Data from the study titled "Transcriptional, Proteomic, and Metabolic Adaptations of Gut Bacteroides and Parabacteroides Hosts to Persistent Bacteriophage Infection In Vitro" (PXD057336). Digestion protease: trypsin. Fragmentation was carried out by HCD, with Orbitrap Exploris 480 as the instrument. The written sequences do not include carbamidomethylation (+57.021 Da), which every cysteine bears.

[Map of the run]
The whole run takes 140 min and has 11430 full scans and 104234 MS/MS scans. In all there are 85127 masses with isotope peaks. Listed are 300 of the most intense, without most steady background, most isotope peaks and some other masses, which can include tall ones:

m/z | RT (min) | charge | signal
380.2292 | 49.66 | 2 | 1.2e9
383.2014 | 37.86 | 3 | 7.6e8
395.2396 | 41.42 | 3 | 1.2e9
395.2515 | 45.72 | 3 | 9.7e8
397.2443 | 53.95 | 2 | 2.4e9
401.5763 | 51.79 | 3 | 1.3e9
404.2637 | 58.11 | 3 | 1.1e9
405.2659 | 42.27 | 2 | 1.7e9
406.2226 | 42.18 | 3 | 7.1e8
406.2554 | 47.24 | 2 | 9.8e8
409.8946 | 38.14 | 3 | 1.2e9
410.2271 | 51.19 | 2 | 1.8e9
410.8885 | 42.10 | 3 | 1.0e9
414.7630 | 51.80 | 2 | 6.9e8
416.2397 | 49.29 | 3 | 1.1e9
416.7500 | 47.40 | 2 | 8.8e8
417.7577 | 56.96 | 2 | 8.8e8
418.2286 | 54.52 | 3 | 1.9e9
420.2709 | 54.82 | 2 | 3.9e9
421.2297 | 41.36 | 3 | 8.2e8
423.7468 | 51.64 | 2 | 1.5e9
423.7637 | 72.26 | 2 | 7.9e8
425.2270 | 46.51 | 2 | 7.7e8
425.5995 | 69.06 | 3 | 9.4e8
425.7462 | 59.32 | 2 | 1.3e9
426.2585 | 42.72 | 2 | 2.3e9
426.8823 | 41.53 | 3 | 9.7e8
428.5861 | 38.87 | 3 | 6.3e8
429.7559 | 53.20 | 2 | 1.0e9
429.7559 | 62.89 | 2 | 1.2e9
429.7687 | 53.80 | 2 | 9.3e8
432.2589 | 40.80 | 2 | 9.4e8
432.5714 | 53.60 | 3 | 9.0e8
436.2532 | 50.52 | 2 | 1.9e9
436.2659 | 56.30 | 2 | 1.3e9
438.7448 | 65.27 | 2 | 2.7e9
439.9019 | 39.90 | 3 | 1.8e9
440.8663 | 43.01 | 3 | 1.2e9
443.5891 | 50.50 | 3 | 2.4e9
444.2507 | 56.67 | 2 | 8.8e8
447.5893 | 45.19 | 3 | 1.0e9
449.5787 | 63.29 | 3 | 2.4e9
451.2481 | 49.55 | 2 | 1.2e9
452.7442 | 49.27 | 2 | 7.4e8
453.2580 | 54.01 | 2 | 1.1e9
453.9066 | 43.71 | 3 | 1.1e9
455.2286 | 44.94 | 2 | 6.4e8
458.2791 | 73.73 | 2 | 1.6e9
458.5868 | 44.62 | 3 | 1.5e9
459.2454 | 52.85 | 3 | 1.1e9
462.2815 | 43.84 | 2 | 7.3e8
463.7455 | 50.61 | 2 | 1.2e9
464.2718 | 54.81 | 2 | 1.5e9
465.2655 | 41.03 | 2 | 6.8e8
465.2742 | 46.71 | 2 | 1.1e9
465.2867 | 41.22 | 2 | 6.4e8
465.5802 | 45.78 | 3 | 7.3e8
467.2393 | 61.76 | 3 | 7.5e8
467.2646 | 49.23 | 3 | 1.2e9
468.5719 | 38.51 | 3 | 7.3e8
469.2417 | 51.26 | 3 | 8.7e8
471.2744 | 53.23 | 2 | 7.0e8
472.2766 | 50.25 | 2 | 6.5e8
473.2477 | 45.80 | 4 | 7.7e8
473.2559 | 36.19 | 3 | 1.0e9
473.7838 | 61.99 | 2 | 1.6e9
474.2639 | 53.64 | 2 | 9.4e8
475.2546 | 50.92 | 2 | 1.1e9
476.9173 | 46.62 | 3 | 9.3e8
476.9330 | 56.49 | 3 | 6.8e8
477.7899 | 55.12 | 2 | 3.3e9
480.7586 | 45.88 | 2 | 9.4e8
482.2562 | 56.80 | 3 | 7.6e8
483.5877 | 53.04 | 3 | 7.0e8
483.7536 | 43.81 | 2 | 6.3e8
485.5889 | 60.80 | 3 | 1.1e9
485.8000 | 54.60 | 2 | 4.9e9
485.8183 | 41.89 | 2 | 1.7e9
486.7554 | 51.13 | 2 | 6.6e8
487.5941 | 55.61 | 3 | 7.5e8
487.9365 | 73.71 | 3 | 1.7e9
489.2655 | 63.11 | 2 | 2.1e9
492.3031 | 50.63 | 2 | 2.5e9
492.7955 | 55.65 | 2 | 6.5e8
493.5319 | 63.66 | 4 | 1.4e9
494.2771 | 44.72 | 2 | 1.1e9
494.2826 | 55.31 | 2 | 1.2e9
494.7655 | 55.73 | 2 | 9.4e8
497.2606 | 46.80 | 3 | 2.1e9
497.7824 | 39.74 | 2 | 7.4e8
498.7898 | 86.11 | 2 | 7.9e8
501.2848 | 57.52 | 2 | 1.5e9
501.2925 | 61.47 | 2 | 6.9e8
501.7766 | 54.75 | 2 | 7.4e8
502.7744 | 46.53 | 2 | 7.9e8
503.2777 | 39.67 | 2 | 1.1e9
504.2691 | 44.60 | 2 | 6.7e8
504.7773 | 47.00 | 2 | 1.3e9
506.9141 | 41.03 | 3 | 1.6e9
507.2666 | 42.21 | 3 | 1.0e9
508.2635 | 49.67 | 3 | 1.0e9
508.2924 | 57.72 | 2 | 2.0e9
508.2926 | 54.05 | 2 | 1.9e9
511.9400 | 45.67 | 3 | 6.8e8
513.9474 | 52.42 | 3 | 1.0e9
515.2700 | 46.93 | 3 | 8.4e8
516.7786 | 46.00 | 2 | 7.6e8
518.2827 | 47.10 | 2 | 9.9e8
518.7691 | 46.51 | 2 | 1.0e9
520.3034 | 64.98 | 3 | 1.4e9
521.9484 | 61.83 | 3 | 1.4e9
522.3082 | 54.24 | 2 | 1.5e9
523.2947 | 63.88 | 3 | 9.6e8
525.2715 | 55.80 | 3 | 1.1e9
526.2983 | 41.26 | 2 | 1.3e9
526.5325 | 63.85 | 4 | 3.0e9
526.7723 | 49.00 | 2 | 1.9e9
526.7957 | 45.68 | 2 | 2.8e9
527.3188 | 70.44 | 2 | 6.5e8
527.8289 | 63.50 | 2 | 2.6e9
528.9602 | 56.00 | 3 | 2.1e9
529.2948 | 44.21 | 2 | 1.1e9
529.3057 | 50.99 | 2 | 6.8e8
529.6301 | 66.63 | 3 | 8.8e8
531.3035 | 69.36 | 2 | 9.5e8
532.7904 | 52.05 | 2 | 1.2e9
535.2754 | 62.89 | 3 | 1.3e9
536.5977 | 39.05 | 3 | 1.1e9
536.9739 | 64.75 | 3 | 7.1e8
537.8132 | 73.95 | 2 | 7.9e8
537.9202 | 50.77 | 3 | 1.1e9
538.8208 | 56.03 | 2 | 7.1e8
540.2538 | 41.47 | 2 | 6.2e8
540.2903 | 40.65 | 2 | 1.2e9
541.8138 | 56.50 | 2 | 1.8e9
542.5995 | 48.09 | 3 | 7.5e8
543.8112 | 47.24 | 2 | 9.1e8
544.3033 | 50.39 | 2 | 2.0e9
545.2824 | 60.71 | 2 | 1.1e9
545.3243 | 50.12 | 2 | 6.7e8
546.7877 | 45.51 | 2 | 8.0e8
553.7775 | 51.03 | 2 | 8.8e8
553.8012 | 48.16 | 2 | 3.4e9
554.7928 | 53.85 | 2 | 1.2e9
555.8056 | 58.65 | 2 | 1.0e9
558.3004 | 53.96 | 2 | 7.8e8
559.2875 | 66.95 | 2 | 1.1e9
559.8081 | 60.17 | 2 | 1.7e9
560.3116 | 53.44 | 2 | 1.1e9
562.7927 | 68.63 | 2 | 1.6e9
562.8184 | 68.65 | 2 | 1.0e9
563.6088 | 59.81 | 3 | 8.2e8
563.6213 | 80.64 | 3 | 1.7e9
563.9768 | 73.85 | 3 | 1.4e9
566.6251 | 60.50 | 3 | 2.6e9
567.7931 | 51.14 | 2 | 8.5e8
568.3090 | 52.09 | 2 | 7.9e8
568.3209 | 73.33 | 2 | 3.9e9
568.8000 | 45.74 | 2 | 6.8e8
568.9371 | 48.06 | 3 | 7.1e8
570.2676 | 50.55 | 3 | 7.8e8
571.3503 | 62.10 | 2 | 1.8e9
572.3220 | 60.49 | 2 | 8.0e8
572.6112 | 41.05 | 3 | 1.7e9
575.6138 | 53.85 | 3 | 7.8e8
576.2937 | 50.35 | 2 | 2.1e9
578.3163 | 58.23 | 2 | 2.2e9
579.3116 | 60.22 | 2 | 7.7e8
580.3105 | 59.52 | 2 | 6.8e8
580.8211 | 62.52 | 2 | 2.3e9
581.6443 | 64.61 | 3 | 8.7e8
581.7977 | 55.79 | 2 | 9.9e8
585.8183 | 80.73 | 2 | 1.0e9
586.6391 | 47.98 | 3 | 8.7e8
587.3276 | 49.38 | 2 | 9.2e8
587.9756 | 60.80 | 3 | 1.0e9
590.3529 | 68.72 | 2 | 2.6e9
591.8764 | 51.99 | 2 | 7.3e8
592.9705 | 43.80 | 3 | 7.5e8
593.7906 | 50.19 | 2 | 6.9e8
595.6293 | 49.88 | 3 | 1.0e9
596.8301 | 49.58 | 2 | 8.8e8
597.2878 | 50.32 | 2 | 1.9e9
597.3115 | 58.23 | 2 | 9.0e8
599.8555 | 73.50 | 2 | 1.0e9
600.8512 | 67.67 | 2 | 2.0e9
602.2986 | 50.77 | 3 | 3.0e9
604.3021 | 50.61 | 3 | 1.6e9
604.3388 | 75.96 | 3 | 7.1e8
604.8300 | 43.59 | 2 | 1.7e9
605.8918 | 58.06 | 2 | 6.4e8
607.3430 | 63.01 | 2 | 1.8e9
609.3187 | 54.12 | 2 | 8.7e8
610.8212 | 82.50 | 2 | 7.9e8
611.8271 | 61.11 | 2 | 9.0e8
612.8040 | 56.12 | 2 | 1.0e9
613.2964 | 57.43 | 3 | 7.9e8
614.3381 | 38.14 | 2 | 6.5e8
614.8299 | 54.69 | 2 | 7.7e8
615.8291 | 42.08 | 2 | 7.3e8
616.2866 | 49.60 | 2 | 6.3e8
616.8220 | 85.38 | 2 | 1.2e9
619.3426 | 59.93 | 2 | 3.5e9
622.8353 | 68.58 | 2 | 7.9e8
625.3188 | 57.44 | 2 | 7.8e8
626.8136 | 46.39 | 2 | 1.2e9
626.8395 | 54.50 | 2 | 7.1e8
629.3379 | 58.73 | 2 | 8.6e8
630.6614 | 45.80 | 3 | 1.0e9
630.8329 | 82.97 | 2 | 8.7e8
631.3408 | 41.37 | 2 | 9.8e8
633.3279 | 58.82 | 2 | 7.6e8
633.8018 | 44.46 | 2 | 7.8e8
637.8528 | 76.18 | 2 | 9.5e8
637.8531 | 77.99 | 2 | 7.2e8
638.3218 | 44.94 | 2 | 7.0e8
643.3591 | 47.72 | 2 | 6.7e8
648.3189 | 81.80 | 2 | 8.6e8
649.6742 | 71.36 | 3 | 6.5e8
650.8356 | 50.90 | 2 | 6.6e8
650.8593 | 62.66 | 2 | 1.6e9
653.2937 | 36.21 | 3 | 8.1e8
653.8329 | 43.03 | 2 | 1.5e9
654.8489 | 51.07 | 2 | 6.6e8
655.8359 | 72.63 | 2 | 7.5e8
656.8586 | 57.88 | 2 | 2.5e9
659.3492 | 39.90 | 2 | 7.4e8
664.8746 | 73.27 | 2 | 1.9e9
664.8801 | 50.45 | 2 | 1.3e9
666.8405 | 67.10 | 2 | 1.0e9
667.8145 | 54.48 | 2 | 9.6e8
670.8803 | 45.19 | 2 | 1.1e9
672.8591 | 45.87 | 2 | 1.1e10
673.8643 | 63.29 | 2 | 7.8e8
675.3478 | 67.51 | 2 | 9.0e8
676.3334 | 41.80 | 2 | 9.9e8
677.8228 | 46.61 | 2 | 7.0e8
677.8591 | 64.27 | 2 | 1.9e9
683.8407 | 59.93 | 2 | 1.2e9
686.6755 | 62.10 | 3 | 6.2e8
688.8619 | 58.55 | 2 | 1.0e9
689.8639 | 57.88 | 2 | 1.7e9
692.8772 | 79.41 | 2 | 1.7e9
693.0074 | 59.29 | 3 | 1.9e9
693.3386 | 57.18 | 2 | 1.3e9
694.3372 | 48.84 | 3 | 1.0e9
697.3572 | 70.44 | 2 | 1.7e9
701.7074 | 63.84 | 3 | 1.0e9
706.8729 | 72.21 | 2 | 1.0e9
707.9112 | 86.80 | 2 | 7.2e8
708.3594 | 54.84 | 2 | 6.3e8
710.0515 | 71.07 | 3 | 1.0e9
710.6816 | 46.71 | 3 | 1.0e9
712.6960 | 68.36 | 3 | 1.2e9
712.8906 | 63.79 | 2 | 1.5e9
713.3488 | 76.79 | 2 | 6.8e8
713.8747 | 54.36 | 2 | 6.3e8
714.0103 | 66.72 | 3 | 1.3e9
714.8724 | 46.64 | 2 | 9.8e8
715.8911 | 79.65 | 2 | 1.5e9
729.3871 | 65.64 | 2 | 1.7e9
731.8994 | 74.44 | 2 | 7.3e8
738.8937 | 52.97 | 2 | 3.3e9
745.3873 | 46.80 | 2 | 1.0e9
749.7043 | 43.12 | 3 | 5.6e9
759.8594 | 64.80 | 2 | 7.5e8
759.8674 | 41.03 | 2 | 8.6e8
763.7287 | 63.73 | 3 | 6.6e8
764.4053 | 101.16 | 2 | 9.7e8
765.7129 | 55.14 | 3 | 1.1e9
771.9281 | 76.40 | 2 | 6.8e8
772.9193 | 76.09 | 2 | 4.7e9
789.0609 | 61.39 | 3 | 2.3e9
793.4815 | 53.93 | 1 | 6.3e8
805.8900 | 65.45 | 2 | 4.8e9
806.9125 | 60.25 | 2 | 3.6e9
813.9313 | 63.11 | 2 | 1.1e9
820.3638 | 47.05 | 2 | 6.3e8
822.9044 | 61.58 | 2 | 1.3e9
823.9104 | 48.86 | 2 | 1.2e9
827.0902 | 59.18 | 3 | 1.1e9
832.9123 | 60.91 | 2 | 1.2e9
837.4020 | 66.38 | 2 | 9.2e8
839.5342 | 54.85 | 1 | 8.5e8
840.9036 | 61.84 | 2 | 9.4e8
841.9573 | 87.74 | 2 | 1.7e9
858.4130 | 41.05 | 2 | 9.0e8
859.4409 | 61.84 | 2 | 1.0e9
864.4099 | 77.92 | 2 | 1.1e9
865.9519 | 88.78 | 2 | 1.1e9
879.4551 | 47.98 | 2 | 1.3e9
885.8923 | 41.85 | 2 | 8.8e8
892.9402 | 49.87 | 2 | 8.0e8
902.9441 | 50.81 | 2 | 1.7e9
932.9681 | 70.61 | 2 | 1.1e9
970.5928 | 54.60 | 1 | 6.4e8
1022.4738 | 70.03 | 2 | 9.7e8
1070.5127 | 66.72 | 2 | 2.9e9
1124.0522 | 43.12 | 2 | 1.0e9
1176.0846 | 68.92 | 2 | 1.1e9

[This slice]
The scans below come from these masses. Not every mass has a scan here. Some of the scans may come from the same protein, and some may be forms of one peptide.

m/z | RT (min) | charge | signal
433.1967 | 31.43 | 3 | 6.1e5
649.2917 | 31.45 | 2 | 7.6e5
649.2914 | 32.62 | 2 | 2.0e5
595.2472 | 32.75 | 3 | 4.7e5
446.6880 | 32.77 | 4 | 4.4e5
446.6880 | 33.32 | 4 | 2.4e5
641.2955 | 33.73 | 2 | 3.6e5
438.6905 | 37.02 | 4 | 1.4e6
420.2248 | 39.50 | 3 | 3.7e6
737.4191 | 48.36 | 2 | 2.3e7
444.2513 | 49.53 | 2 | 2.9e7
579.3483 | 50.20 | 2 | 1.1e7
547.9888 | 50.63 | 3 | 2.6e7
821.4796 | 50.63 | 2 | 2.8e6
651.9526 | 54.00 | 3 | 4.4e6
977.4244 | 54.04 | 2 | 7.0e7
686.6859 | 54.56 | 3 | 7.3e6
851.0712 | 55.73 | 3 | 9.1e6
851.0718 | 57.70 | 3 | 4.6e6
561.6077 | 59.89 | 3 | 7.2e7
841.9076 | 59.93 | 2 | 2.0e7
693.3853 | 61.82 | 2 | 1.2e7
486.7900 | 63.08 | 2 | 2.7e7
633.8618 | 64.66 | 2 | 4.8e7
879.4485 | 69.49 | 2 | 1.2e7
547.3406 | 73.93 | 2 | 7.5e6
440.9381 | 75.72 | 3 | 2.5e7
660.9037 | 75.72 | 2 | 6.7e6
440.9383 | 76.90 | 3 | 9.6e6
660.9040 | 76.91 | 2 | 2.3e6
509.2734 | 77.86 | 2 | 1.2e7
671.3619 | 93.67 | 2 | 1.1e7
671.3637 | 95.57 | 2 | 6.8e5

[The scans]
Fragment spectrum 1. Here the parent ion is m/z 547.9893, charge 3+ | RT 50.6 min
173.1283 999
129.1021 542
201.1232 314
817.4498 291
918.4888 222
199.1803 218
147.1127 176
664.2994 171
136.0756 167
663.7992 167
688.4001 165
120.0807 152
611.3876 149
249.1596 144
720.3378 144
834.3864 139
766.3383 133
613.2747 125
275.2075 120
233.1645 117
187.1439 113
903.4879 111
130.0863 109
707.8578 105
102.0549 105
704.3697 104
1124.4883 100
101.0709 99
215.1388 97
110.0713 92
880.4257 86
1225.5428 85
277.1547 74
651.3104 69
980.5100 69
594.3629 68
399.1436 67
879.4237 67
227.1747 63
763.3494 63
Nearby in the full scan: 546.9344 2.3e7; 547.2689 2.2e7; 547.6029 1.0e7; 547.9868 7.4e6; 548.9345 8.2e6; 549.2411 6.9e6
Suggested sequence: KLIQQITEGIQDKK (probable)
Peak annotations:
y1 +K: 147.1127
y2 +K: 275.2075
y6: 688.4001
y8 +TE: 918.4888
b5: 611.3876
y1-H2O: 129.1021
y1-NH3: 130.0863
b4-H2O++: 233.1645
b5-NH3: 594.3629
immonium Q: 101.0709
immonium E: 102.0549

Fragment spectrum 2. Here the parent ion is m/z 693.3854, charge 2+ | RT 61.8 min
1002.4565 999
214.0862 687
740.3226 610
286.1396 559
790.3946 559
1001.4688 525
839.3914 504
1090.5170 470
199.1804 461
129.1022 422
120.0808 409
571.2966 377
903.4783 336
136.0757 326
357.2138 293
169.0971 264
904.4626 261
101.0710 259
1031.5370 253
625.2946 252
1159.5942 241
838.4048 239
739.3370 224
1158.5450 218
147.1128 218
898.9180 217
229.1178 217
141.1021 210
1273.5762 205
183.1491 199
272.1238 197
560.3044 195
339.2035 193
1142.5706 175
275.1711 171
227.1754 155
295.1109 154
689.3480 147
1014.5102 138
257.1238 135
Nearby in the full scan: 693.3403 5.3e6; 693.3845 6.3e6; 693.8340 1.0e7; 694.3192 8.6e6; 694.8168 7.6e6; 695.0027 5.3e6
Suggested sequence: LIQQITEGIQDK (confident)
Peak annotations:
y1 +K: 147.1128
y5: 560.3044
y6 +E: 689.3480
y7 +T: 790.3946
y8 +I: 903.4783
y9 +Q: 1031.5370
y10 +Q: 1159.5942
b2 +LI: 227.1754
y1-H2O: 129.1022
y9-NH3: 1014.5102
y10-NH3: 1142.5706
y10-H2O++: 571.2966
a2: 199.1804
immonium Q: 101.0710

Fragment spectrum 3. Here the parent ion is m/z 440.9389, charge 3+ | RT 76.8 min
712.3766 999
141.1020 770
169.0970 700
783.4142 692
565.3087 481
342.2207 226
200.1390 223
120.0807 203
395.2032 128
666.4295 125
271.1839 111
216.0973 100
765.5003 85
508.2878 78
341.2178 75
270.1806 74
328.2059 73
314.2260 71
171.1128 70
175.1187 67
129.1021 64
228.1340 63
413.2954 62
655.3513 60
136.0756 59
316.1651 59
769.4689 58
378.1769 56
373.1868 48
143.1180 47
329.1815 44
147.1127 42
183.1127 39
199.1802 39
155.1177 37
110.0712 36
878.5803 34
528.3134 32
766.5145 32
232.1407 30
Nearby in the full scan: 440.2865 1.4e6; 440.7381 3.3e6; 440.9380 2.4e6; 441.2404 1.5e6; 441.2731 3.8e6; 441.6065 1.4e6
Suggested sequence: NITNLVGVHLLK (probable)
Peak annotations:
y1 +K: 147.1127
y6: 666.4295
y7 +V: 765.5003
y8 +L: 878.5803
b2 +NI: 228.1340
b3 +T: 329.1815
y1-H2O: 129.1021
a2: 200.1390
immonium H: 110.0712

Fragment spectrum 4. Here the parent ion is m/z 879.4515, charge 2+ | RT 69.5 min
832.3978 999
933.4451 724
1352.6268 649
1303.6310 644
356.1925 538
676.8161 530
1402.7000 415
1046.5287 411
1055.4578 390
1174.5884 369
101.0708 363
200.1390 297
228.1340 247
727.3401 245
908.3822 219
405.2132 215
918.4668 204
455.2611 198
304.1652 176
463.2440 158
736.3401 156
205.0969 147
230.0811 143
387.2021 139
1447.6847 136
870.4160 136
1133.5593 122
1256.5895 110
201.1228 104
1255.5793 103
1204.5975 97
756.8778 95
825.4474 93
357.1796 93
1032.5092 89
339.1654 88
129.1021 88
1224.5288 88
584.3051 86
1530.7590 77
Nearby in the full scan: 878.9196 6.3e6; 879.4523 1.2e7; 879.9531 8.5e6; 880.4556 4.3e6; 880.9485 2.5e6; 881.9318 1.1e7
Suggested sequence: NLQVEQLTPMQEATR (probable)
Peak annotations:
y7: 832.3978
y8 +T: 933.4451
y9 +L: 1046.5287
y10 +Q: 1174.5884
y11 +E: 1303.6310
y12 +V: 1402.7000
y13 +Q: 1530.7590
b2 +NL: 228.1340
b3 +Q: 356.1925
b4 +V: 455.2611
b5 +E: 584.3051
b7 +QL: 825.4474
y13-H2O++: 756.8778
b3-NH3: 339.1654
a2: 200.1390
internal-QVE: 357.1796
immonium Q: 101.0708
Further peaks fit a co-eluting peptide: FGVTPSIFGDASDCRK (2+), giving b2 205.0969, b3 304.1652, b4 405.2132, y3 463.2440, y6 736.3401, y9 1055.4578, y11 1255.5793, y12 1352.6268

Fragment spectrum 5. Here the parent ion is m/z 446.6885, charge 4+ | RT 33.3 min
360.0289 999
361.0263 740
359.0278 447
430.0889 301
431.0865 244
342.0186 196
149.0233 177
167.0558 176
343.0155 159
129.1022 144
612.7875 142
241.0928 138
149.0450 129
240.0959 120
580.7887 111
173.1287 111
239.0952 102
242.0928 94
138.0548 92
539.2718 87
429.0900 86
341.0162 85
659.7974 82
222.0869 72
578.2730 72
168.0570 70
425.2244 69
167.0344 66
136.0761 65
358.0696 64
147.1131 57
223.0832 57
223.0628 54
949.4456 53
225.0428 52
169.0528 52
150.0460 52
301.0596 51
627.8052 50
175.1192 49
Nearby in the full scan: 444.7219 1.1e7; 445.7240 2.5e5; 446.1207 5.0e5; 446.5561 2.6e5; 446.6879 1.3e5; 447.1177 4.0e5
Suggested sequence: AM(+15.99)SCYGGRPAM(+15.99)EEHR (possible)
Peak annotations:
y1 +R: 175.1192
y10++: 578.2730
y11++ +Y: 659.7974
y11-CH4SO++: 627.8052
immonium Y: 136.0761

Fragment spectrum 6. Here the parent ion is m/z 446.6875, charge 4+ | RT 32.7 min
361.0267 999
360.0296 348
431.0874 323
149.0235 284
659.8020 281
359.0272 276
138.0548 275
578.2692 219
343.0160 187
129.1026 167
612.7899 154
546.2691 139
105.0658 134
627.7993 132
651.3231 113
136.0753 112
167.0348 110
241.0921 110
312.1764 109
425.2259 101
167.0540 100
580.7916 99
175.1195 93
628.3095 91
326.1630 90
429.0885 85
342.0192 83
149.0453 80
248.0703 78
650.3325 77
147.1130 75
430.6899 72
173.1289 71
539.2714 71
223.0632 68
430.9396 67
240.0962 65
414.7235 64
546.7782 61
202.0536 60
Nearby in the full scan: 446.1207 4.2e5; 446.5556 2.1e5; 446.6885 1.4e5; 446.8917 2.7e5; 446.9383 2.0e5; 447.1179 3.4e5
Suggested sequence: AM(+15.99)SCYGGRPAM(+15.99)EEHR (probable)
Peak annotations:
y1 +R: 175.1195
y2 +H: 312.1764
y10++: 578.2692
y11++ +Y: 659.8020
y10-CH4SO++: 546.2691
y11-CH4SO++: 627.7993
prec-CH4SO++++: 430.6899
immonium Y: 136.0753
prec-CH4SO++++ isotope: 430.9396

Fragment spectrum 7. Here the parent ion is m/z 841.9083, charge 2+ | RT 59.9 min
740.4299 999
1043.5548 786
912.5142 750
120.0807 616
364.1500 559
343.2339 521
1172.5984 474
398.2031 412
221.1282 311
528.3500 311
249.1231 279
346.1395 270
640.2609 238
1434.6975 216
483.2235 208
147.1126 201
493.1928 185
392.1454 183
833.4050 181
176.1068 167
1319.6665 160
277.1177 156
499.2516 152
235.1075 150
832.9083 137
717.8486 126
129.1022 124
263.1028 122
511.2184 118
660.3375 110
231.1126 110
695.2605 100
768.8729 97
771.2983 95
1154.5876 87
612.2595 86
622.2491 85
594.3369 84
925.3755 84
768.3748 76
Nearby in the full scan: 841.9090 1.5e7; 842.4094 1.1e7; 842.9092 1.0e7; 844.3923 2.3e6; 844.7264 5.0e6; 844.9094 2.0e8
Suggested sequence: FTDFEMATPDGKPVK (confident)
Peak annotations:
y1 +K: 147.1126
y3 +PV: 343.2339
y5 +GK: 528.3500
y7 +PD: 740.4299
y9 +AT: 912.5142
y10 +M: 1043.5548
y11 +E: 1172.5984
y12 +F: 1319.6665
y12++: 660.3375
y13 +D: 1434.6975
y13++: 717.8486
y14++ +T: 768.3748
b2 +FT: 249.1231
b3 +D: 364.1500
b4 +F: 511.2184
b5 +E: 640.2609
b6 +M: 771.2983
y1-H2O: 129.1022
y11-H2O: 1154.5876
b2-H2O: 231.1126
b3-H2O: 346.1395
b5-H2O: 622.2491
b8-H2O: 925.3755
a2: 221.1282
a4: 483.2235
prec-H2O++: 832.9083
internal-DF-CO: 235.1075
internal-DF: 263.1028
internal-FE: 277.1177
internal-DFE: 392.1454
internal-PDGK: 398.2031
internal-TDFE: 493.1928
immonium F: 120.0807
y14++ isotope: 768.8729
prec-H2O++ isotope: 833.4050

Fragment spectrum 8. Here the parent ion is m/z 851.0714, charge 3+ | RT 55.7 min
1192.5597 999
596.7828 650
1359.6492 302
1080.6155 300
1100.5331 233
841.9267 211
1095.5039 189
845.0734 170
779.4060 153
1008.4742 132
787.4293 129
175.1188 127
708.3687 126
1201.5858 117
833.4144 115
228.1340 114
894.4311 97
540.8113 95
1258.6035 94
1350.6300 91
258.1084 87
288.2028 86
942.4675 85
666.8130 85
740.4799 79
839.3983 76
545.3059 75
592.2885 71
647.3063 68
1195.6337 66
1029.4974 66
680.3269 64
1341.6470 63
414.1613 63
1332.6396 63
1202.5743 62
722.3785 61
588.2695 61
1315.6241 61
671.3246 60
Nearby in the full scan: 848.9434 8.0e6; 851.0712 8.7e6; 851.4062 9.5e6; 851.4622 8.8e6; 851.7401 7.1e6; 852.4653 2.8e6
Suggested sequence: INLTRDNDSATGTPSNDAYQEIR (confident)
Peak annotations:
y1 +R: 175.1188
y2 +I: 288.2028
y4 +QE: 545.3059
y5 +Y: 708.3687
y6 +A: 779.4060
y7 +D: 894.4311
y8 +N: 1008.4742
y9 +S: 1095.5039
y10 +P: 1192.5597
y10++: 596.7828
y11++ +T: 647.3063
y12 +G: 1350.6300
b2 +IN: 228.1340
b8: 942.4675
b9 +S: 1029.4974
b10 +A: 1100.5331
b11 +T: 1201.5858
b12 +G: 1258.6035
b13 +T: 1359.6492
b13++: 680.3269
y10-NH3++: 588.2695
y12-H2O++: 666.8130
b11-H2O++: 592.2885
b13-H2O: 1341.6470
b13-H2O++: 671.3246
prec-H2O+++: 845.0734
internal-QE: 258.1084
internal-PSND: 414.1613

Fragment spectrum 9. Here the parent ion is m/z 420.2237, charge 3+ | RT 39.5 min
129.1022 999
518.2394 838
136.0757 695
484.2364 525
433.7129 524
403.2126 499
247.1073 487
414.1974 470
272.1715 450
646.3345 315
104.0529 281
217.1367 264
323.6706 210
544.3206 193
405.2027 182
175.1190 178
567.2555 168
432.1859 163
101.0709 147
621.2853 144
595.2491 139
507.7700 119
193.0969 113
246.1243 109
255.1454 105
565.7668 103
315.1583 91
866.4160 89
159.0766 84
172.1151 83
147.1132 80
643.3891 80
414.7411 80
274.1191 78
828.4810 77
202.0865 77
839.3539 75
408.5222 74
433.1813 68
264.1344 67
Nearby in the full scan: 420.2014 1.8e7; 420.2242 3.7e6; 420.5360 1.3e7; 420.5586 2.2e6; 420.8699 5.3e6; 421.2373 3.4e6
Suggested sequence: MLDAGGAVSGKPR (confident)
Peak annotations:
y1 +R: 175.1190
y2 +P: 272.1715
y5 +SGK: 544.3206
y6 +V: 643.3891
y9++ +GGA: 414.7411
y11++ +DA: 507.7700
y2-NH3: 255.1454
a2: 217.1367
immonium M: 104.0529
Further peaks fit a co-eluting peptide: QYTGYKDMPR (3+), giving y3 403.2126, y4 518.2394, y5 646.3345, y7 866.4160

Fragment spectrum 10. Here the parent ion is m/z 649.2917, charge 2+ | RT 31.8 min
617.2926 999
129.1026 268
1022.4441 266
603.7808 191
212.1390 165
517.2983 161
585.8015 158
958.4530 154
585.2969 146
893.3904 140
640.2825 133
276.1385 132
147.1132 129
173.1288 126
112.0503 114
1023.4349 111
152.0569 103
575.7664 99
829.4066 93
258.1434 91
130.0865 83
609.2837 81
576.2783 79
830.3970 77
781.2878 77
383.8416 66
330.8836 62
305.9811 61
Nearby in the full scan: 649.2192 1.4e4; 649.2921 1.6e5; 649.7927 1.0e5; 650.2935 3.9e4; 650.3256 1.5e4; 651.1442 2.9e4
Suggested sequence: M(+15.99)KEM(+15.99)NDLQEK (confident)
Peak annotations:
y1 +K: 147.1132
y4 +LQE: 517.2983
y9++: 575.7664
b2 +M(+15.99)K: 276.1385
b6: 781.2878
b8 +LQ: 1022.4441
y1-H2O: 129.1026
y1-NH3: 130.0865
y2-H2O: 258.1434
y7-CH4SO: 829.4066
y8-CH4SO: 958.4530
b2-CH4SO: 212.1390
prec-CH4SO++: 617.2926
prec-H2O++: 640.2825

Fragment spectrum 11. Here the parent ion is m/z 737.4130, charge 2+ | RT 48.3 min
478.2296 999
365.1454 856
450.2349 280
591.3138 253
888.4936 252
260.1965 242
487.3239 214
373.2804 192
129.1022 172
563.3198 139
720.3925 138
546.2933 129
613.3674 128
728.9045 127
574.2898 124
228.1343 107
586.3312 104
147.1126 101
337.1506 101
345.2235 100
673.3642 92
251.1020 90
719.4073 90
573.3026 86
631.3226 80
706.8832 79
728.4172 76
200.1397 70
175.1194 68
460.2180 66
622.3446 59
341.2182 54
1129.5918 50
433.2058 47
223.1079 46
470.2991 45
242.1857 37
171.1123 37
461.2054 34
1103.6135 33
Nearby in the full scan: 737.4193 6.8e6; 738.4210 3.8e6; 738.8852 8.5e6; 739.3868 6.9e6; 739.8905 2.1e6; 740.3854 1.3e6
Suggested sequence: KGANSKPFAIDGLR (probable)
Peak annotations:
y1 +R: 175.1194
y3 +GL: 345.2235
y8: 888.4936
y10 +SK: 1103.6135
y13++ +GAN: 673.3642
b6: 586.3312
b11: 1129.5918
prec-NH3++: 728.9045

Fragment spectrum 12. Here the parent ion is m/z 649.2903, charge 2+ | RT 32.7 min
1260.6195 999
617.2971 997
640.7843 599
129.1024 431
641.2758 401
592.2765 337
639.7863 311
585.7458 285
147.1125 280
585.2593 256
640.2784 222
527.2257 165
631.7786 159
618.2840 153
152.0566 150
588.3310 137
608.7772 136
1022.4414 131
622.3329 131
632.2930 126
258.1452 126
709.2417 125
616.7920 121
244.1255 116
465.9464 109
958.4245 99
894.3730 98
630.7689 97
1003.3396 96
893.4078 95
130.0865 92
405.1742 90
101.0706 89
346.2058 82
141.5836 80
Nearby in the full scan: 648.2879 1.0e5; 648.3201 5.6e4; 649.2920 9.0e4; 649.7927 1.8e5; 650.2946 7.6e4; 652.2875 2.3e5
Suggested sequence: M(+15.99)KEM(+15.99)NDLQEK (probable)
Peak annotations:
y1 +K: 147.1125
y7: 893.4078
b3 +M(+15.99)KE: 405.1742
b7: 894.3730
b8 +Q: 1022.4414
y1-H2O: 129.1024
y1-NH3: 130.0865
y2-H2O: 258.1452
prec-CH4SO++: 617.2971
prec-H2O++: 640.2784
prec-NH3++: 640.7843
immonium Q: 101.0706

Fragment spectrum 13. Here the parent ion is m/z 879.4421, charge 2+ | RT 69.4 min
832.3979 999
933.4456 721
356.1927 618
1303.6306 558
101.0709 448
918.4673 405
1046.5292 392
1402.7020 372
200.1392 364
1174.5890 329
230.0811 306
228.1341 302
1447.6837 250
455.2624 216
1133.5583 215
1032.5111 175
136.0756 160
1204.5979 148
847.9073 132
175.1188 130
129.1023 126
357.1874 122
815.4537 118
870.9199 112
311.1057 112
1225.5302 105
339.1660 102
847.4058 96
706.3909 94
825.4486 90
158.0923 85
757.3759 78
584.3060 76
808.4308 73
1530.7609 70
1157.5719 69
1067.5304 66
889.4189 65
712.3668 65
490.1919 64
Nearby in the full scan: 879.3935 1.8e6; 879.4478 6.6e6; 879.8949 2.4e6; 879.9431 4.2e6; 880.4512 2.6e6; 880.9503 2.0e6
Same precursor as scan 4 and at about the same time. The peaks in common include scan 4's b7, y7, y8, y9, y10, y11, y12 and y13.
Suggested sequence: NLQVEQLTPMQEATR (confident)
Peak annotations:
y1 +R: 175.1188
y7: 832.3979
y8 +T: 933.4456
y9 +L: 1046.5292
y10 +Q: 1174.5890
y11 +E: 1303.6306
y12 +V: 1402.7020
y13 +Q: 1530.7609
b2 +NL: 228.1341
b3 +Q: 356.1927
b4 +V: 455.2624
b5 +E: 584.3060
b6 +Q: 712.3668
b7 +L: 825.4486
y1-NH3: 158.0923
y10-NH3: 1157.5719
y13-NH3++: 757.3759
b3-NH3: 339.1660
a2: 200.1392
immonium Q: 101.0709

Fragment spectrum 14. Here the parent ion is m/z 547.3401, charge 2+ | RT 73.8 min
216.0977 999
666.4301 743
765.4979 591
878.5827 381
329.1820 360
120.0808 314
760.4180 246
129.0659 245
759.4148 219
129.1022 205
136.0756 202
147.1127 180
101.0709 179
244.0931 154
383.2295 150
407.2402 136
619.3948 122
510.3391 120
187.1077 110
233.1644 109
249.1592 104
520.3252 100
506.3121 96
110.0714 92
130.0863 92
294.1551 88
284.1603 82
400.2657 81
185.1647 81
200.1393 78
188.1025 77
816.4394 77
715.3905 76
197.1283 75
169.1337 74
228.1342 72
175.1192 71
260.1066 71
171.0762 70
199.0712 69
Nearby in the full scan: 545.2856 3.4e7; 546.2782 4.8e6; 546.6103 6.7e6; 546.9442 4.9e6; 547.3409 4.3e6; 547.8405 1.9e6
Relative to scan 3, the neutral mass is about 227.13 Da lighter. The peaks in common include scan 3's y1, y6, y7 and y8.
Suggested sequence: TNLVGVHLLK (confident)
Peak annotations:
y1 +K: 147.1127
y4 +HLL: 510.3391
y6 +GV: 666.4301
y7 +V: 765.4979
y8 +L: 878.5827
b2 +TN: 216.0977
b3 +L: 329.1820
y1-H2O: 129.1022
y1-NH3: 130.0863
b2-NH3: 199.0712
a2: 188.1025
internal-NL-CO: 200.1393
internal-NL: 228.1342
internal-GVH: 294.1551
internal-GVHL: 407.2402
immonium H: 110.0714

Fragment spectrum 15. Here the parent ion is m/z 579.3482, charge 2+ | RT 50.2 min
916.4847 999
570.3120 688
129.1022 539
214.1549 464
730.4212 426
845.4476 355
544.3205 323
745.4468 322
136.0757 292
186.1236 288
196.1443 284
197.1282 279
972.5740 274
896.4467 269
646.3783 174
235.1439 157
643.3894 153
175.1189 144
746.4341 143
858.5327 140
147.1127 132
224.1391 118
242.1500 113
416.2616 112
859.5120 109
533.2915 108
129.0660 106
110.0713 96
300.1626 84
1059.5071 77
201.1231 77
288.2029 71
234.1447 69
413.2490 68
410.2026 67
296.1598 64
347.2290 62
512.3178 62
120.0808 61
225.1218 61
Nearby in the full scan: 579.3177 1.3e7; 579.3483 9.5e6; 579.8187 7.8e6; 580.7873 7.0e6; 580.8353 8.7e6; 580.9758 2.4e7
Suggested sequence: GKNIVIADLSK (confident)
Peak annotations:
y1 +K: 147.1127
y2 +S: 234.1447
y3 +L: 347.2290
y5 +AD: 533.2915
y6 +I: 646.3783
y7 +V: 745.4468
y8 +I: 858.5327
y9 +N: 972.5740
b2 +GK: 186.1236
b3 +N: 300.1626
b4 +I: 413.2490
b5 +V: 512.3178
y1-H2O: 129.1022
Further peaks fit a co-eluting peptide: QIADSVQQLR (2+), giving y1 175.1189, b2 242.1500, y2 288.2029, y3 416.2616, y4 544.3205, y5 643.3894, y6 730.4212, y7 845.4476, y8 916.4847

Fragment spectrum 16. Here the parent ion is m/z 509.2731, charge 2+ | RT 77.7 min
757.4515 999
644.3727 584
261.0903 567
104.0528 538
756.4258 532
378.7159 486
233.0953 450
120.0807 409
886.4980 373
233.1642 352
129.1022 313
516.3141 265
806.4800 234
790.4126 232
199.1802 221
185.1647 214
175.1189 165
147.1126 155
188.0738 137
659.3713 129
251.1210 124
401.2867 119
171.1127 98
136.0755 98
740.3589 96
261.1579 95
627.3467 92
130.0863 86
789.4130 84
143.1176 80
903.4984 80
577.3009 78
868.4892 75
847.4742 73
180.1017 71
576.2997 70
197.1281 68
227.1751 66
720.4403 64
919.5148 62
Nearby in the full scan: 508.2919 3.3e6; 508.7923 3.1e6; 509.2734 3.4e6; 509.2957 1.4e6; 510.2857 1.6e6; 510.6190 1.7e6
Suggested sequence: MEIQDILR (confident)
Peak annotations:
y1 +R: 175.1189
y3 +IL: 401.2867
y4 +D: 516.3141
y5 +Q: 644.3727
y6 +I: 757.4515
y7 +E: 886.4980
b2 +ME: 261.0903
y5-NH3: 627.3467
y7-H2O: 868.4892
a2: 233.0953
internal-IL-CO: 199.1802
internal-IL: 227.1751
immonium M: 104.0528

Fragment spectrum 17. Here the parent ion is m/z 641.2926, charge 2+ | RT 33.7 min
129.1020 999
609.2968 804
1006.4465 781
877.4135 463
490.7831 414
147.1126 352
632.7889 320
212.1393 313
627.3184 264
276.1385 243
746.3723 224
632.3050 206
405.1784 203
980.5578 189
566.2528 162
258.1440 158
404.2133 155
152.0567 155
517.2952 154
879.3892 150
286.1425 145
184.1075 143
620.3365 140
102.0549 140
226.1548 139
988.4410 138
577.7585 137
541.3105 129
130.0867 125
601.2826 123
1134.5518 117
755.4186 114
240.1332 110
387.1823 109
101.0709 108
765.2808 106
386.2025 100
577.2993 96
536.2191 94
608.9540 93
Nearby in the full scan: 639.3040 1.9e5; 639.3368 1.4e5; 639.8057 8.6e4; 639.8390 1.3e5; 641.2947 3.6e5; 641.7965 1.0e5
Relative to scan 12, the neutral mass is about 16.00 Da lighter. Shared peaks include that scan's b3 and y1. Shifted by that mass: scan 12's b8 to 1006.4465, y7 to 877.4135.
Suggested sequence: M(+15.99)KEMNDLQEK (confident)
Peak annotations:
y1 +K: 147.1126
y3 +QE: 404.2133
y4 +L: 517.2952
y6 +ND: 746.3723
y7 +M: 877.4135
y9 +KE: 1134.5518
b2 +M(+15.99)K: 276.1385
b3 +E: 405.1784
b4 +M: 536.2191
b6 +ND: 765.2808
b8 +LQ: 1006.4465
y1-H2O: 129.1020
y1-NH3: 130.0867
y2-H2O: 258.1440
y3-H2O: 386.2025
y3-NH3: 387.1823
b2-CH4SO: 212.1393
b8-H2O: 988.4410
prec-CH4SO++: 609.2968
prec-NH3++: 632.7889
immonium Q: 101.0709
immonium E: 102.0549

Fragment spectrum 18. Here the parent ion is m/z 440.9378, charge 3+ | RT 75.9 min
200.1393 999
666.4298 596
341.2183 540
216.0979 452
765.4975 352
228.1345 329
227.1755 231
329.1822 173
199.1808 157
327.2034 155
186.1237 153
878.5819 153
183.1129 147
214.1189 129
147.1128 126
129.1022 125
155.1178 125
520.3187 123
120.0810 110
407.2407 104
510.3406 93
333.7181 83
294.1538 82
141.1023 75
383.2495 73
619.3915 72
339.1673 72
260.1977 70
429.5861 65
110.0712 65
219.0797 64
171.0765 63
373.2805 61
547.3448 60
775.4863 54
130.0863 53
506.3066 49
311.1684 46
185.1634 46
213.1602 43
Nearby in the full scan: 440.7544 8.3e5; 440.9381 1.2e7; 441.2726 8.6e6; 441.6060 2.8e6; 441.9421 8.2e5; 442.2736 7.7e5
The same precursor as scan 3. Shared peaks include scan 3's b2, b3, y1, y6, y7 and y8.
Suggested sequence: NITNLVGVHLLK (confident)
Peak annotations:
y1 +K: 147.1128
y2 +L: 260.1977
y3 +L: 373.2805
y4 +H: 510.3406
y6 +GV: 666.4298
y6++: 333.7181
y7 +V: 765.4975
y7++: 383.2495
y8 +L: 878.5819
y10++ +TN: 547.3448
b2 +NI: 228.1345
b3 +T: 329.1822
y1-H2O: 129.1022
y1-NH3: 130.0863
b3-H2O: 311.1684
a2: 200.1393
internal-LV-CO: 185.1634
internal-LL-CO: 199.1808
internal-LV: 213.1602
internal-TN: 216.0979
internal-LL: 227.1755
internal-GVH: 294.1538
internal-NLV: 327.2034
internal-GVHL: 407.2407
immonium H: 110.0712

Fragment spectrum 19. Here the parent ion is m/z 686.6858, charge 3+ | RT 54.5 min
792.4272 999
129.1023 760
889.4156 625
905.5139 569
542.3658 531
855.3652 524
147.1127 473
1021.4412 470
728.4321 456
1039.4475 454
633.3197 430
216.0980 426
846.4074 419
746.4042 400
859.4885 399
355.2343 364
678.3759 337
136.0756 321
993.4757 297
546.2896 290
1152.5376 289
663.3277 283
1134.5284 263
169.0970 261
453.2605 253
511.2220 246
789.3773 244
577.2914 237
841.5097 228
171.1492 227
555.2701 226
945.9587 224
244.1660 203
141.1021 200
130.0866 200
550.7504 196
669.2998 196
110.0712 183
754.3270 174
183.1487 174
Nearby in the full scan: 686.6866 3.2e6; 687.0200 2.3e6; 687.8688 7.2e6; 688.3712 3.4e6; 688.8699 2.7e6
Suggested sequence: EAYHENKDLVLLSPTGSGK (probable)
Peak annotations:
y1 +K: 147.1127
y6: 546.2896
y7 +S: 633.3197
y8 +L: 746.4042
y9 +L: 859.4885
b9++: 550.7504
y1-H2O: 129.1023
y1-NH3: 130.0866
b7-NH3: 855.3652
immonium H: 110.0712
immonium Y: 136.0756
Further peaks fit a co-eluting peptide: VVEHECTPSILGM(+15.99)VDKVK (3+), giving y7 792.4272, y8 905.5139, b9 1039.4475, b10 1152.5376

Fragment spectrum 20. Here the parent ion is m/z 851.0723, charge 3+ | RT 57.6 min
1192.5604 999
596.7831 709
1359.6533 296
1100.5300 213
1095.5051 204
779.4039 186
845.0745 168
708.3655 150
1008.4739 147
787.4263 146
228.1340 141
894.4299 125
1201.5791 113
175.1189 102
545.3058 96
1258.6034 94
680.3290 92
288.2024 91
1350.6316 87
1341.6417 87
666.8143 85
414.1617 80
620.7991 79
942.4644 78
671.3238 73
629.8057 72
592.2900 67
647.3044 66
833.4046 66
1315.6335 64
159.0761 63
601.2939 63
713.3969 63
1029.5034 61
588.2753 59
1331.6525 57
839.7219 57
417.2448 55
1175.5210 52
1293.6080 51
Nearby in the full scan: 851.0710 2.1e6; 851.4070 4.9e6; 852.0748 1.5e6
The same precursor as scan 8, but 2 min later. The peaks in common include scan 8's y6, y7, y8, y9, y10, y10++, y11++ and y12.
Suggested sequence: INLTRDNDSATGTPSNDAYQEIR (confident)
Peak annotations:
y1 +R: 175.1189
y2 +I: 288.2024
y3 +E: 417.2448
y4 +Q: 545.3058
y5 +Y: 708.3655
y6 +A: 779.4039
y7 +D: 894.4299
y8 +N: 1008.4739
y9 +S: 1095.5051
y10 +P: 1192.5604
y10++: 596.7831
y11 +T: 1293.6080
y11++: 647.3044
y12 +G: 1350.6316
b2 +IN: 228.1340
b6: 713.3969
b8 +ND: 942.4644
b9 +S: 1029.5034
b10 +A: 1100.5300
b11 +T: 1201.5791
b11++: 601.2939
b12 +G: 1258.6034
b12++: 629.8057
b13 +T: 1359.6533
b13++: 680.3290
y10-NH3++: 588.2753
y12-H2O++: 666.8143
b11-H2O++: 592.2900
b12-H2O++: 620.7991
b13-H2O: 1341.6417
b13-H2O++: 671.3238
a13: 1331.6525
prec-H2O+++: 845.0745
internal-SA: 159.0761
internal-PSND: 414.1617

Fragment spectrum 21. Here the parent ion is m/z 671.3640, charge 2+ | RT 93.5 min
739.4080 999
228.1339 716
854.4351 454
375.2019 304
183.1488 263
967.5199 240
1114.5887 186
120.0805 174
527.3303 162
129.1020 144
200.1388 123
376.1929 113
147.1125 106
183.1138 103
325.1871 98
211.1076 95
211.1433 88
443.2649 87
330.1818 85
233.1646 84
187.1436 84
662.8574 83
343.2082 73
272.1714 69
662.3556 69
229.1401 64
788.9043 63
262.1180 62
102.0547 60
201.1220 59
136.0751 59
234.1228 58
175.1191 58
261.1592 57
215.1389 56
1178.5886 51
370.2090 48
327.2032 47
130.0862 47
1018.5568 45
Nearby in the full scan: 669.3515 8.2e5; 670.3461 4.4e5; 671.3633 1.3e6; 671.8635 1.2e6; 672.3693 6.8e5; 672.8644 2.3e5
Suggested sequence: LNFLDPDALAPR (confident)
Peak annotations:
y1 +R: 175.1191
y2 +P: 272.1714
y3 +A: 343.2082
y5 +AL: 527.3303
y7 +PD: 739.4080
y7++: 370.2090
y8 +D: 854.4351
y9 +L: 967.5199
y10 +F: 1114.5887
b2 +LN: 228.1339
b3 +F: 375.2019
b2-NH3: 211.1076
a2: 200.1388
prec-H2O++: 662.3556
internal-FL-CO: 233.1646
internal-NF-CO: 234.1228
internal-FL: 261.1592
internal-NF: 262.1180
immonium F: 120.0805
prec-H2O++ isotope: 662.8574

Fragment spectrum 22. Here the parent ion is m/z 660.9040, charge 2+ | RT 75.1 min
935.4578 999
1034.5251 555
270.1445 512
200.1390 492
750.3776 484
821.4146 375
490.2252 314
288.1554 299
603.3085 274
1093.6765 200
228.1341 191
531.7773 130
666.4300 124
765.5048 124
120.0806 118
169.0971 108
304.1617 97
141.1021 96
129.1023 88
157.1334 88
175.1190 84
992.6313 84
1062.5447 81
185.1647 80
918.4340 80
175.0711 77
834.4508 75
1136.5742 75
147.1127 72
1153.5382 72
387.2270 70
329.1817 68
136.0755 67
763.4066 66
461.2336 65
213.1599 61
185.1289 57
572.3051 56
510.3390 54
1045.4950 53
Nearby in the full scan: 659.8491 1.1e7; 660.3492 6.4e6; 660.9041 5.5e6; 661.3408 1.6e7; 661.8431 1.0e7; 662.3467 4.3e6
The same neutral mass as scan 3, at another charge, but 2 min earlier. Shared peaks include that scan's b2, b3, y1, y6 and y7.
Suggested sequence: NITNLVGVHLLK (confident)
Peak annotations:
y1 +K: 147.1127
y4 +HLL: 510.3390
y6 +GV: 666.4300
y7 +V: 765.5048
y9 +NL: 992.6313
y10 +T: 1093.6765
b2 +NI: 228.1341
b3 +T: 329.1817
y1-H2O: 129.1023
a2: 200.1390
Further peaks fit a co-eluting peptide: SSIVNAFIGEER (2+), giving b2 175.0711, y1 175.1190, b3 288.1554, y2 304.1617, b4 387.2270, y4 490.2252, b6 572.3051, y5 603.3085, y6 750.3776, y7 821.4146, y8 935.4578, y9 1034.5251

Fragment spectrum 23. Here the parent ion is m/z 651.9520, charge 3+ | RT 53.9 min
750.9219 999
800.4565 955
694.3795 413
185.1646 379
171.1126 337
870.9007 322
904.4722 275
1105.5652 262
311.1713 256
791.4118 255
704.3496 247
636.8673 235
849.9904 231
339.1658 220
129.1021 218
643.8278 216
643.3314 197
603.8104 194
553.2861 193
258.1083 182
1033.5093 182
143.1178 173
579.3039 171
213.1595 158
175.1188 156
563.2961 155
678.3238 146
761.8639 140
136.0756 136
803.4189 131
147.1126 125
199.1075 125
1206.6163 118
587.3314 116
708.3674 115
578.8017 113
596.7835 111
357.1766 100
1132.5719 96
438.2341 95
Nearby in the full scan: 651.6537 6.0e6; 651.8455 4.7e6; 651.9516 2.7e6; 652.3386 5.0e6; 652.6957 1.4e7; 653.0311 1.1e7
Against scan 8, this peptide measures about 597.36 Da lighter. The peaks in common include that scan's y1, y5 and y10++.
Suggested sequence: DNDSATGTPSNDAYQEIR (possible)
Peak annotations:
y1 +R: 175.1188
y5: 708.3674
y10++: 596.7835
y14++: 761.8639
immonium Y: 136.0756
Further peaks fit a co-eluting peptide: AVVETVCVVNGR (2+), giving b2 171.1126, y6 704.3496, y7 803.4189, y8 904.4722, y9 1033.5093, y10 1132.5719

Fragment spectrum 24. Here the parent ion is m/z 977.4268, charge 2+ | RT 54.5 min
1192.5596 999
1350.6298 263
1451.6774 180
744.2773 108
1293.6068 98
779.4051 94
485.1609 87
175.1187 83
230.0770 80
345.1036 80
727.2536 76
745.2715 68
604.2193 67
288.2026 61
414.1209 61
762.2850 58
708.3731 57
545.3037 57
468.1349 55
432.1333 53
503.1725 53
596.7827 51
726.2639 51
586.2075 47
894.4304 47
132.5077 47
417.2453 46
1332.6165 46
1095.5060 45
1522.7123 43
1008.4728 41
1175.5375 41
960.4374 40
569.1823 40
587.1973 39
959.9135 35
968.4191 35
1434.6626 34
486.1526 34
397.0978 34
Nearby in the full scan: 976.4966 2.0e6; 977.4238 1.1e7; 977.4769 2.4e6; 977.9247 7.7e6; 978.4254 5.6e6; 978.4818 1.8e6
Compared with scan 8, this peptide measures about 597.35 Da lighter. Recurring here: that scan's y5, y6, y7, y8, y9, y10, y10++ and y12. Shifted by that mass: scan 8's b9 to 432.1333 (b4 here), b10 to 503.1725 (b5 here), b11 to 604.2193 (b6 here), b13 to 762.2850 (b8 here).
Suggested sequence: DNDSATGTPSNDAYQEIR (confident)
Peak annotations:
y1 +R: 175.1187
y2 +I: 288.2026
y3 +E: 417.2453
y4 +Q: 545.3037
y5 +Y: 708.3731
y6 +A: 779.4051
y7 +D: 894.4304
y8 +N: 1008.4728
y9 +S: 1095.5060
y10 +P: 1192.5596
y10++: 596.7827
y11 +T: 1293.6068
y12 +G: 1350.6298
y13 +T: 1451.6774
y14 +A: 1522.7123
b2 +DN: 230.0770
b3 +D: 345.1036
b4 +S: 432.1333
b5 +A: 503.1725
b6 +T: 604.2193
b8 +GT: 762.2850
y10-NH3: 1175.5375
y12-H2O: 1332.6165
b4-H2O: 414.1209
b5-H2O: 485.1609
b6-H2O: 586.2075
b6-NH3: 587.1973
b8-H2O: 744.2773
prec-H2O++: 968.4191

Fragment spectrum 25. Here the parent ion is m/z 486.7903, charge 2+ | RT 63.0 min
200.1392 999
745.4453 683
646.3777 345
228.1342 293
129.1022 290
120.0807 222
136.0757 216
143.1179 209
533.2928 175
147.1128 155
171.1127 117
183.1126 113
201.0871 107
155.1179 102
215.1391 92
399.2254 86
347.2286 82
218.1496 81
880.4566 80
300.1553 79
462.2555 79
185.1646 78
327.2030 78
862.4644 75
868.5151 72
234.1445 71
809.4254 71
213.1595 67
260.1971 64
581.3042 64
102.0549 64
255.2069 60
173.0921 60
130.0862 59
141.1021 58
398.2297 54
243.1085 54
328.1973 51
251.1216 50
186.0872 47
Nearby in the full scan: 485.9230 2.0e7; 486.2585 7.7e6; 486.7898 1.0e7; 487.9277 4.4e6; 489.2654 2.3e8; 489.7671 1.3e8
Relative to scan 15, the neutral mass is about 185.12 Da lighter. Recurring here: scan 15's y1, y2, y3, y5, y6 and y7. Shifted by that mass: scan 15's b4 to 228.1342 (b2 here), b5 to 327.2030 (b3 here).
Suggested sequence: NIVIADLSK (confident)
Peak annotations:
y1 +K: 147.1128
y2 +S: 234.1445
y3 +L: 347.2286
y4 +D: 462.2555
y5 +A: 533.2928
y6 +I: 646.3777
y7 +V: 745.4453
b2 +NI: 228.1342
b3 +V: 327.2030
y1-H2O: 129.1022
y1-NH3: 130.0862
a2: 200.1392
internal-IV-CO: 185.1646
internal-IV: 213.1595
internal-IAD: 300.1553
internal-VIAD: 399.2254

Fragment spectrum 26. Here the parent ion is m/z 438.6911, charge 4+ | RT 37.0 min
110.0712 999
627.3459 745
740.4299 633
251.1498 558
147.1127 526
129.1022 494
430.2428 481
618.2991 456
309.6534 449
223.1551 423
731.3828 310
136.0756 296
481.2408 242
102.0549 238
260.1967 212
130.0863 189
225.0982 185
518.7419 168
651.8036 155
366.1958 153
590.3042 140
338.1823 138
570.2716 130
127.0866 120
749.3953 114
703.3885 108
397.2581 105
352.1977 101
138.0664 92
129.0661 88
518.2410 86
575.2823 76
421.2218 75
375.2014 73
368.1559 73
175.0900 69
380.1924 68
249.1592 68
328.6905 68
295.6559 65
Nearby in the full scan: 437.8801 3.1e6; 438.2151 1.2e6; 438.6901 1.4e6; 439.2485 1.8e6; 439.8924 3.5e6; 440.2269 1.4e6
Suggested sequence: AMSCYGGRPAMEEHR (possible)
Peak annotations:
y4: 570.2716
y11++: 651.8036
a2: 175.0900
immonium E: 102.0549
immonium H: 110.0712
immonium Y: 136.0756

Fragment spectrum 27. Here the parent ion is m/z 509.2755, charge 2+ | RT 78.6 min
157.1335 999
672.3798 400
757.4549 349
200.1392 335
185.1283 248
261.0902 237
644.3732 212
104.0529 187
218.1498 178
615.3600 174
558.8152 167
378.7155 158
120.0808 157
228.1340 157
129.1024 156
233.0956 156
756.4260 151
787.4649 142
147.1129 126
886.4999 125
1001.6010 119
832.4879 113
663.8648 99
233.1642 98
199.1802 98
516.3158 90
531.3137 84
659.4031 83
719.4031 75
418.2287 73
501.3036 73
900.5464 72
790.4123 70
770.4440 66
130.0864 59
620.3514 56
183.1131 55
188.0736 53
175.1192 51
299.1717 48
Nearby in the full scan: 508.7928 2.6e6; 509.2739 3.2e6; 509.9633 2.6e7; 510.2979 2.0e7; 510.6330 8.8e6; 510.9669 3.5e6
The same precursor as scan 16. Shared peaks include that scan's b2, y1, y4, y5, y6 and y7.
Suggested sequence: MEIQDILR (confident)
Peak annotations:
y1 +R: 175.1192
y4 +DIL: 516.3158
y5 +Q: 644.3732
y6 +I: 757.4549
y7 +E: 886.4999
b2 +ME: 261.0902
a2: 233.0956
immonium M: 104.0529
Further peaks fit a co-eluting peptide: AINLDTIQKLAEAK (3+), giving y1 147.1129, b2 185.1283, y2 218.1498, b3 299.1717, y4 418.2287, y5 531.3137, y7 787.4649, y8 900.5464, y9 1001.6010

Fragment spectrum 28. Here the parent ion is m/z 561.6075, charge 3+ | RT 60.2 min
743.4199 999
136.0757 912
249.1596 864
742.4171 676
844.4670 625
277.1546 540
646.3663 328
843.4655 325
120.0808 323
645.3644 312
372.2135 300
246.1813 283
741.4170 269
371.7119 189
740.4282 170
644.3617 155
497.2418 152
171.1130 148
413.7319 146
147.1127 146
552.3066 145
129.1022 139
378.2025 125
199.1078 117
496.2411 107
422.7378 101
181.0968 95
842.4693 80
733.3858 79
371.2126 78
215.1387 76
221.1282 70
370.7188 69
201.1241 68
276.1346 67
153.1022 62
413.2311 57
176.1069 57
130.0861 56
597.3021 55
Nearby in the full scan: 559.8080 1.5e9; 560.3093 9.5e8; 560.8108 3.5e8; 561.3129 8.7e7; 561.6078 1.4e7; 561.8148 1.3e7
Suggested sequence: FTDFEMATPDGKPVK (possible)
Peak annotations:
y1 +K: 147.1127
y2 +V: 246.1813
y7: 740.4282
y7++: 370.7188
y1-H2O: 129.1022
y1-NH3: 130.0861
a2: 221.1282
immonium F: 120.0808

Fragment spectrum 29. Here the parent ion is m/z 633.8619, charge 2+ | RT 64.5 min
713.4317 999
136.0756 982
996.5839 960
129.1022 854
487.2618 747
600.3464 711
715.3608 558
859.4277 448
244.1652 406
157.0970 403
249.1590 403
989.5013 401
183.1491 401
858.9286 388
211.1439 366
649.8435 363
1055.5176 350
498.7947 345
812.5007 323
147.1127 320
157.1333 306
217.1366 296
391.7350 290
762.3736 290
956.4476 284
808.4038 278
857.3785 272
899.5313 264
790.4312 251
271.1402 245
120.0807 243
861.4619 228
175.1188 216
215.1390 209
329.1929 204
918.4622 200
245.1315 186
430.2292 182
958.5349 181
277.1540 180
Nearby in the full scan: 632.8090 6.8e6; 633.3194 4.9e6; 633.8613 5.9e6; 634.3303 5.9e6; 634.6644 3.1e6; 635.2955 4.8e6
Suggested sequence: GVNPSVIIGTPGR (confident)
Peak annotations:
y1 +R: 175.1188
y3 +PG: 329.1929
y5 +GT: 487.2618
y6 +I: 600.3464
y7 +I: 713.4317
y8 +V: 812.5007
y9 +S: 899.5313
y10 +P: 996.5839
y10++: 498.7947
b2 +GV: 157.0970
b3 +N: 271.1402
a2: 129.1022

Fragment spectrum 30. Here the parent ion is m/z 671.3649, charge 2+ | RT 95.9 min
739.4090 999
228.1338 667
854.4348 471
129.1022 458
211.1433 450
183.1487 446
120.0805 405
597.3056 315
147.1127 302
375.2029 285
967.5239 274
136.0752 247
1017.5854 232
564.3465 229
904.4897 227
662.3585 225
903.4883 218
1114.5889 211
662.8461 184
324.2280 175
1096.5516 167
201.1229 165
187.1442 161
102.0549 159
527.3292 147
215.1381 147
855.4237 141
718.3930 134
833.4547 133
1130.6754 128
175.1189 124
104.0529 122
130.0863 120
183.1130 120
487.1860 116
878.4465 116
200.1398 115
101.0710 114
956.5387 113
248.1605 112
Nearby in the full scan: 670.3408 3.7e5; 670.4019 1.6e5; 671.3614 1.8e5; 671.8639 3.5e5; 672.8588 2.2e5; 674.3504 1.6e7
Same precursor as scan 21, but 2 min later. Recurring here: that scan's b2, b3, y1, y5, y7, y8, y9 and y10.
Suggested sequence: LNFLDPDALAPR (confident)
Peak annotations:
y1 +R: 175.1189
y5: 527.3292
y7 +PD: 739.4090
y8 +D: 854.4348
y9 +L: 967.5239
y10 +F: 1114.5889
b2 +LN: 228.1338
b3 +F: 375.2029
a2: 200.1398
prec-H2O++: 662.3585
prec-NH3++: 662.8461
immonium F: 120.0805

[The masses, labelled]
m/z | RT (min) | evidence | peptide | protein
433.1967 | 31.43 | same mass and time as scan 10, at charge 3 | M(+15.99)KEM(+15.99)NDLQEK | AhpC/TSA family protein (A0AB37MHX9)
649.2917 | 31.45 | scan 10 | M(+15.99)KEM(+15.99)NDLQEK | AhpC/TSA family protein (A0AB37MHX9)
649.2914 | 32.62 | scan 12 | M(+15.99)KEM(+15.99)NDLQEK | AhpC/TSA family protein (A0AB37MHX9)
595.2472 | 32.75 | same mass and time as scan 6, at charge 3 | AM(+15.99)SCYGGRPAM(+15.99)EEHR | dbpA
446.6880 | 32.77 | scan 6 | AM(+15.99)SCYGGRPAM(+15.99)EEHR | dbpA
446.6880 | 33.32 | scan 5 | AM(+15.99)SCYGGRPAM(+15.99)EEHR (uncertain) | dbpA, if the peptide is right
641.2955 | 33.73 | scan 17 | M(+15.99)KEMNDLQEK | AhpC/TSA family protein (A0AB37MHX9)
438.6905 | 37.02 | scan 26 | AMSCYGGRPAMEEHR (uncertain) | dbpA, if the peptide is right
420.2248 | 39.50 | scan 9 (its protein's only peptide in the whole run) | MLDAGGAVSGKPR | Surface glycan-binding protein B xyloglucan binding domain-containing protein (A0A415AMV1) (rests on one peptide)
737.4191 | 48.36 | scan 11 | KGANSKPFAIDGLR | rsfS
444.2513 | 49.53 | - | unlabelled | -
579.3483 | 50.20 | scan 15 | GKNIVIADLSK | rsfS
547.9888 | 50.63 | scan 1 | KLIQQITEGIQDKK | rsfS
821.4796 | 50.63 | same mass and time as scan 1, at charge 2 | KLIQQITEGIQDKK | rsfS
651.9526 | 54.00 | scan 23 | DNDSATGTPSNDAYQEIR (uncertain) | AhpC/TSA family protein (A0AB37MHX9), if the peptide is right
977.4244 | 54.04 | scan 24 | DNDSATGTPSNDAYQEIR | AhpC/TSA family protein (A0AB37MHX9)
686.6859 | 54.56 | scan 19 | EAYHENKDLVLLSPTGSGK | dbpA
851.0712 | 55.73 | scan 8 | INLTRDNDSATGTPSNDAYQEIR | AhpC/TSA family protein (A0AB37MHX9)
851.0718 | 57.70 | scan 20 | INLTRDNDSATGTPSNDAYQEIR | AhpC/TSA family protein (A0AB37MHX9)
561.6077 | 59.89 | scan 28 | FTDFEMATPDGKPVK (uncertain) | AhpC/TSA family protein (A0AB37MHX9), if the peptide is right
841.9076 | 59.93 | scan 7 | FTDFEMATPDGKPVK | AhpC/TSA family protein (A0AB37MHX9)
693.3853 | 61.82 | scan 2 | LIQQITEGIQDK | rsfS
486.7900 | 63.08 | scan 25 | NIVIADLSK | rsfS
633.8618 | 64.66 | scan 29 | GVNPSVIIGTPGR | dbpA
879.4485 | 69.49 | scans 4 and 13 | NLQVEQLTPMQEATR | dbpA
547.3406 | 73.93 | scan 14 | TNLVGVHLLK | AhpC/TSA family protein (A0AB37MHX9)
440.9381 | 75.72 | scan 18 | NITNLVGVHLLK | AhpC/TSA family protein (A0AB37MHX9)
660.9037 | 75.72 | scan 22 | NITNLVGVHLLK | AhpC/TSA family protein (A0AB37MHX9)
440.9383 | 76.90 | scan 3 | NITNLVGVHLLK | AhpC/TSA family protein (A0AB37MHX9)
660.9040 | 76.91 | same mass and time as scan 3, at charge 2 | NITNLVGVHLLK | AhpC/TSA family protein (A0AB37MHX9)
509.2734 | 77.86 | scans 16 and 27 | MEIQDILR | dbpA
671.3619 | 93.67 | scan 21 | LNFLDPDALAPR | dbpA
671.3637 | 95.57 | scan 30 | LNFLDPDALAPR | dbpA

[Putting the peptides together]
- Scans 1, 2, 11, 15 and 25: 5 peptides of Ribosomal silencing factor RsfS (rsfS, A0A139LDI5, Bacteroides intestinalis). These scans cover residues 6-30 and 63-76 of its 119 residues.
- Scans 3, 7, 8, 10, 12, 14, 17, 18, 20, 22 and 24: 6 peptides of AhpC/TSA family protein (DWZ32_01430, A0AB37MHX9, Bacteroides intestinalis). These scans cover residues 98-120, 151-160, 172-183 and 230-244 of its 364 residues. Scans 23 and 28 may belong here too.
- Scans 4, 6, 13, 16, 19, 21, 27, 29 and 30: 6 peptides of ATP-dependent RNA helicase DbpA (dbpA, A0A6N2SJ37, Bacteroides intestinalis). These scans cover residues 1-42, 89-103, 107-119 and 200-211 of its 447 residues. Scans 5 and 26 may belong here too.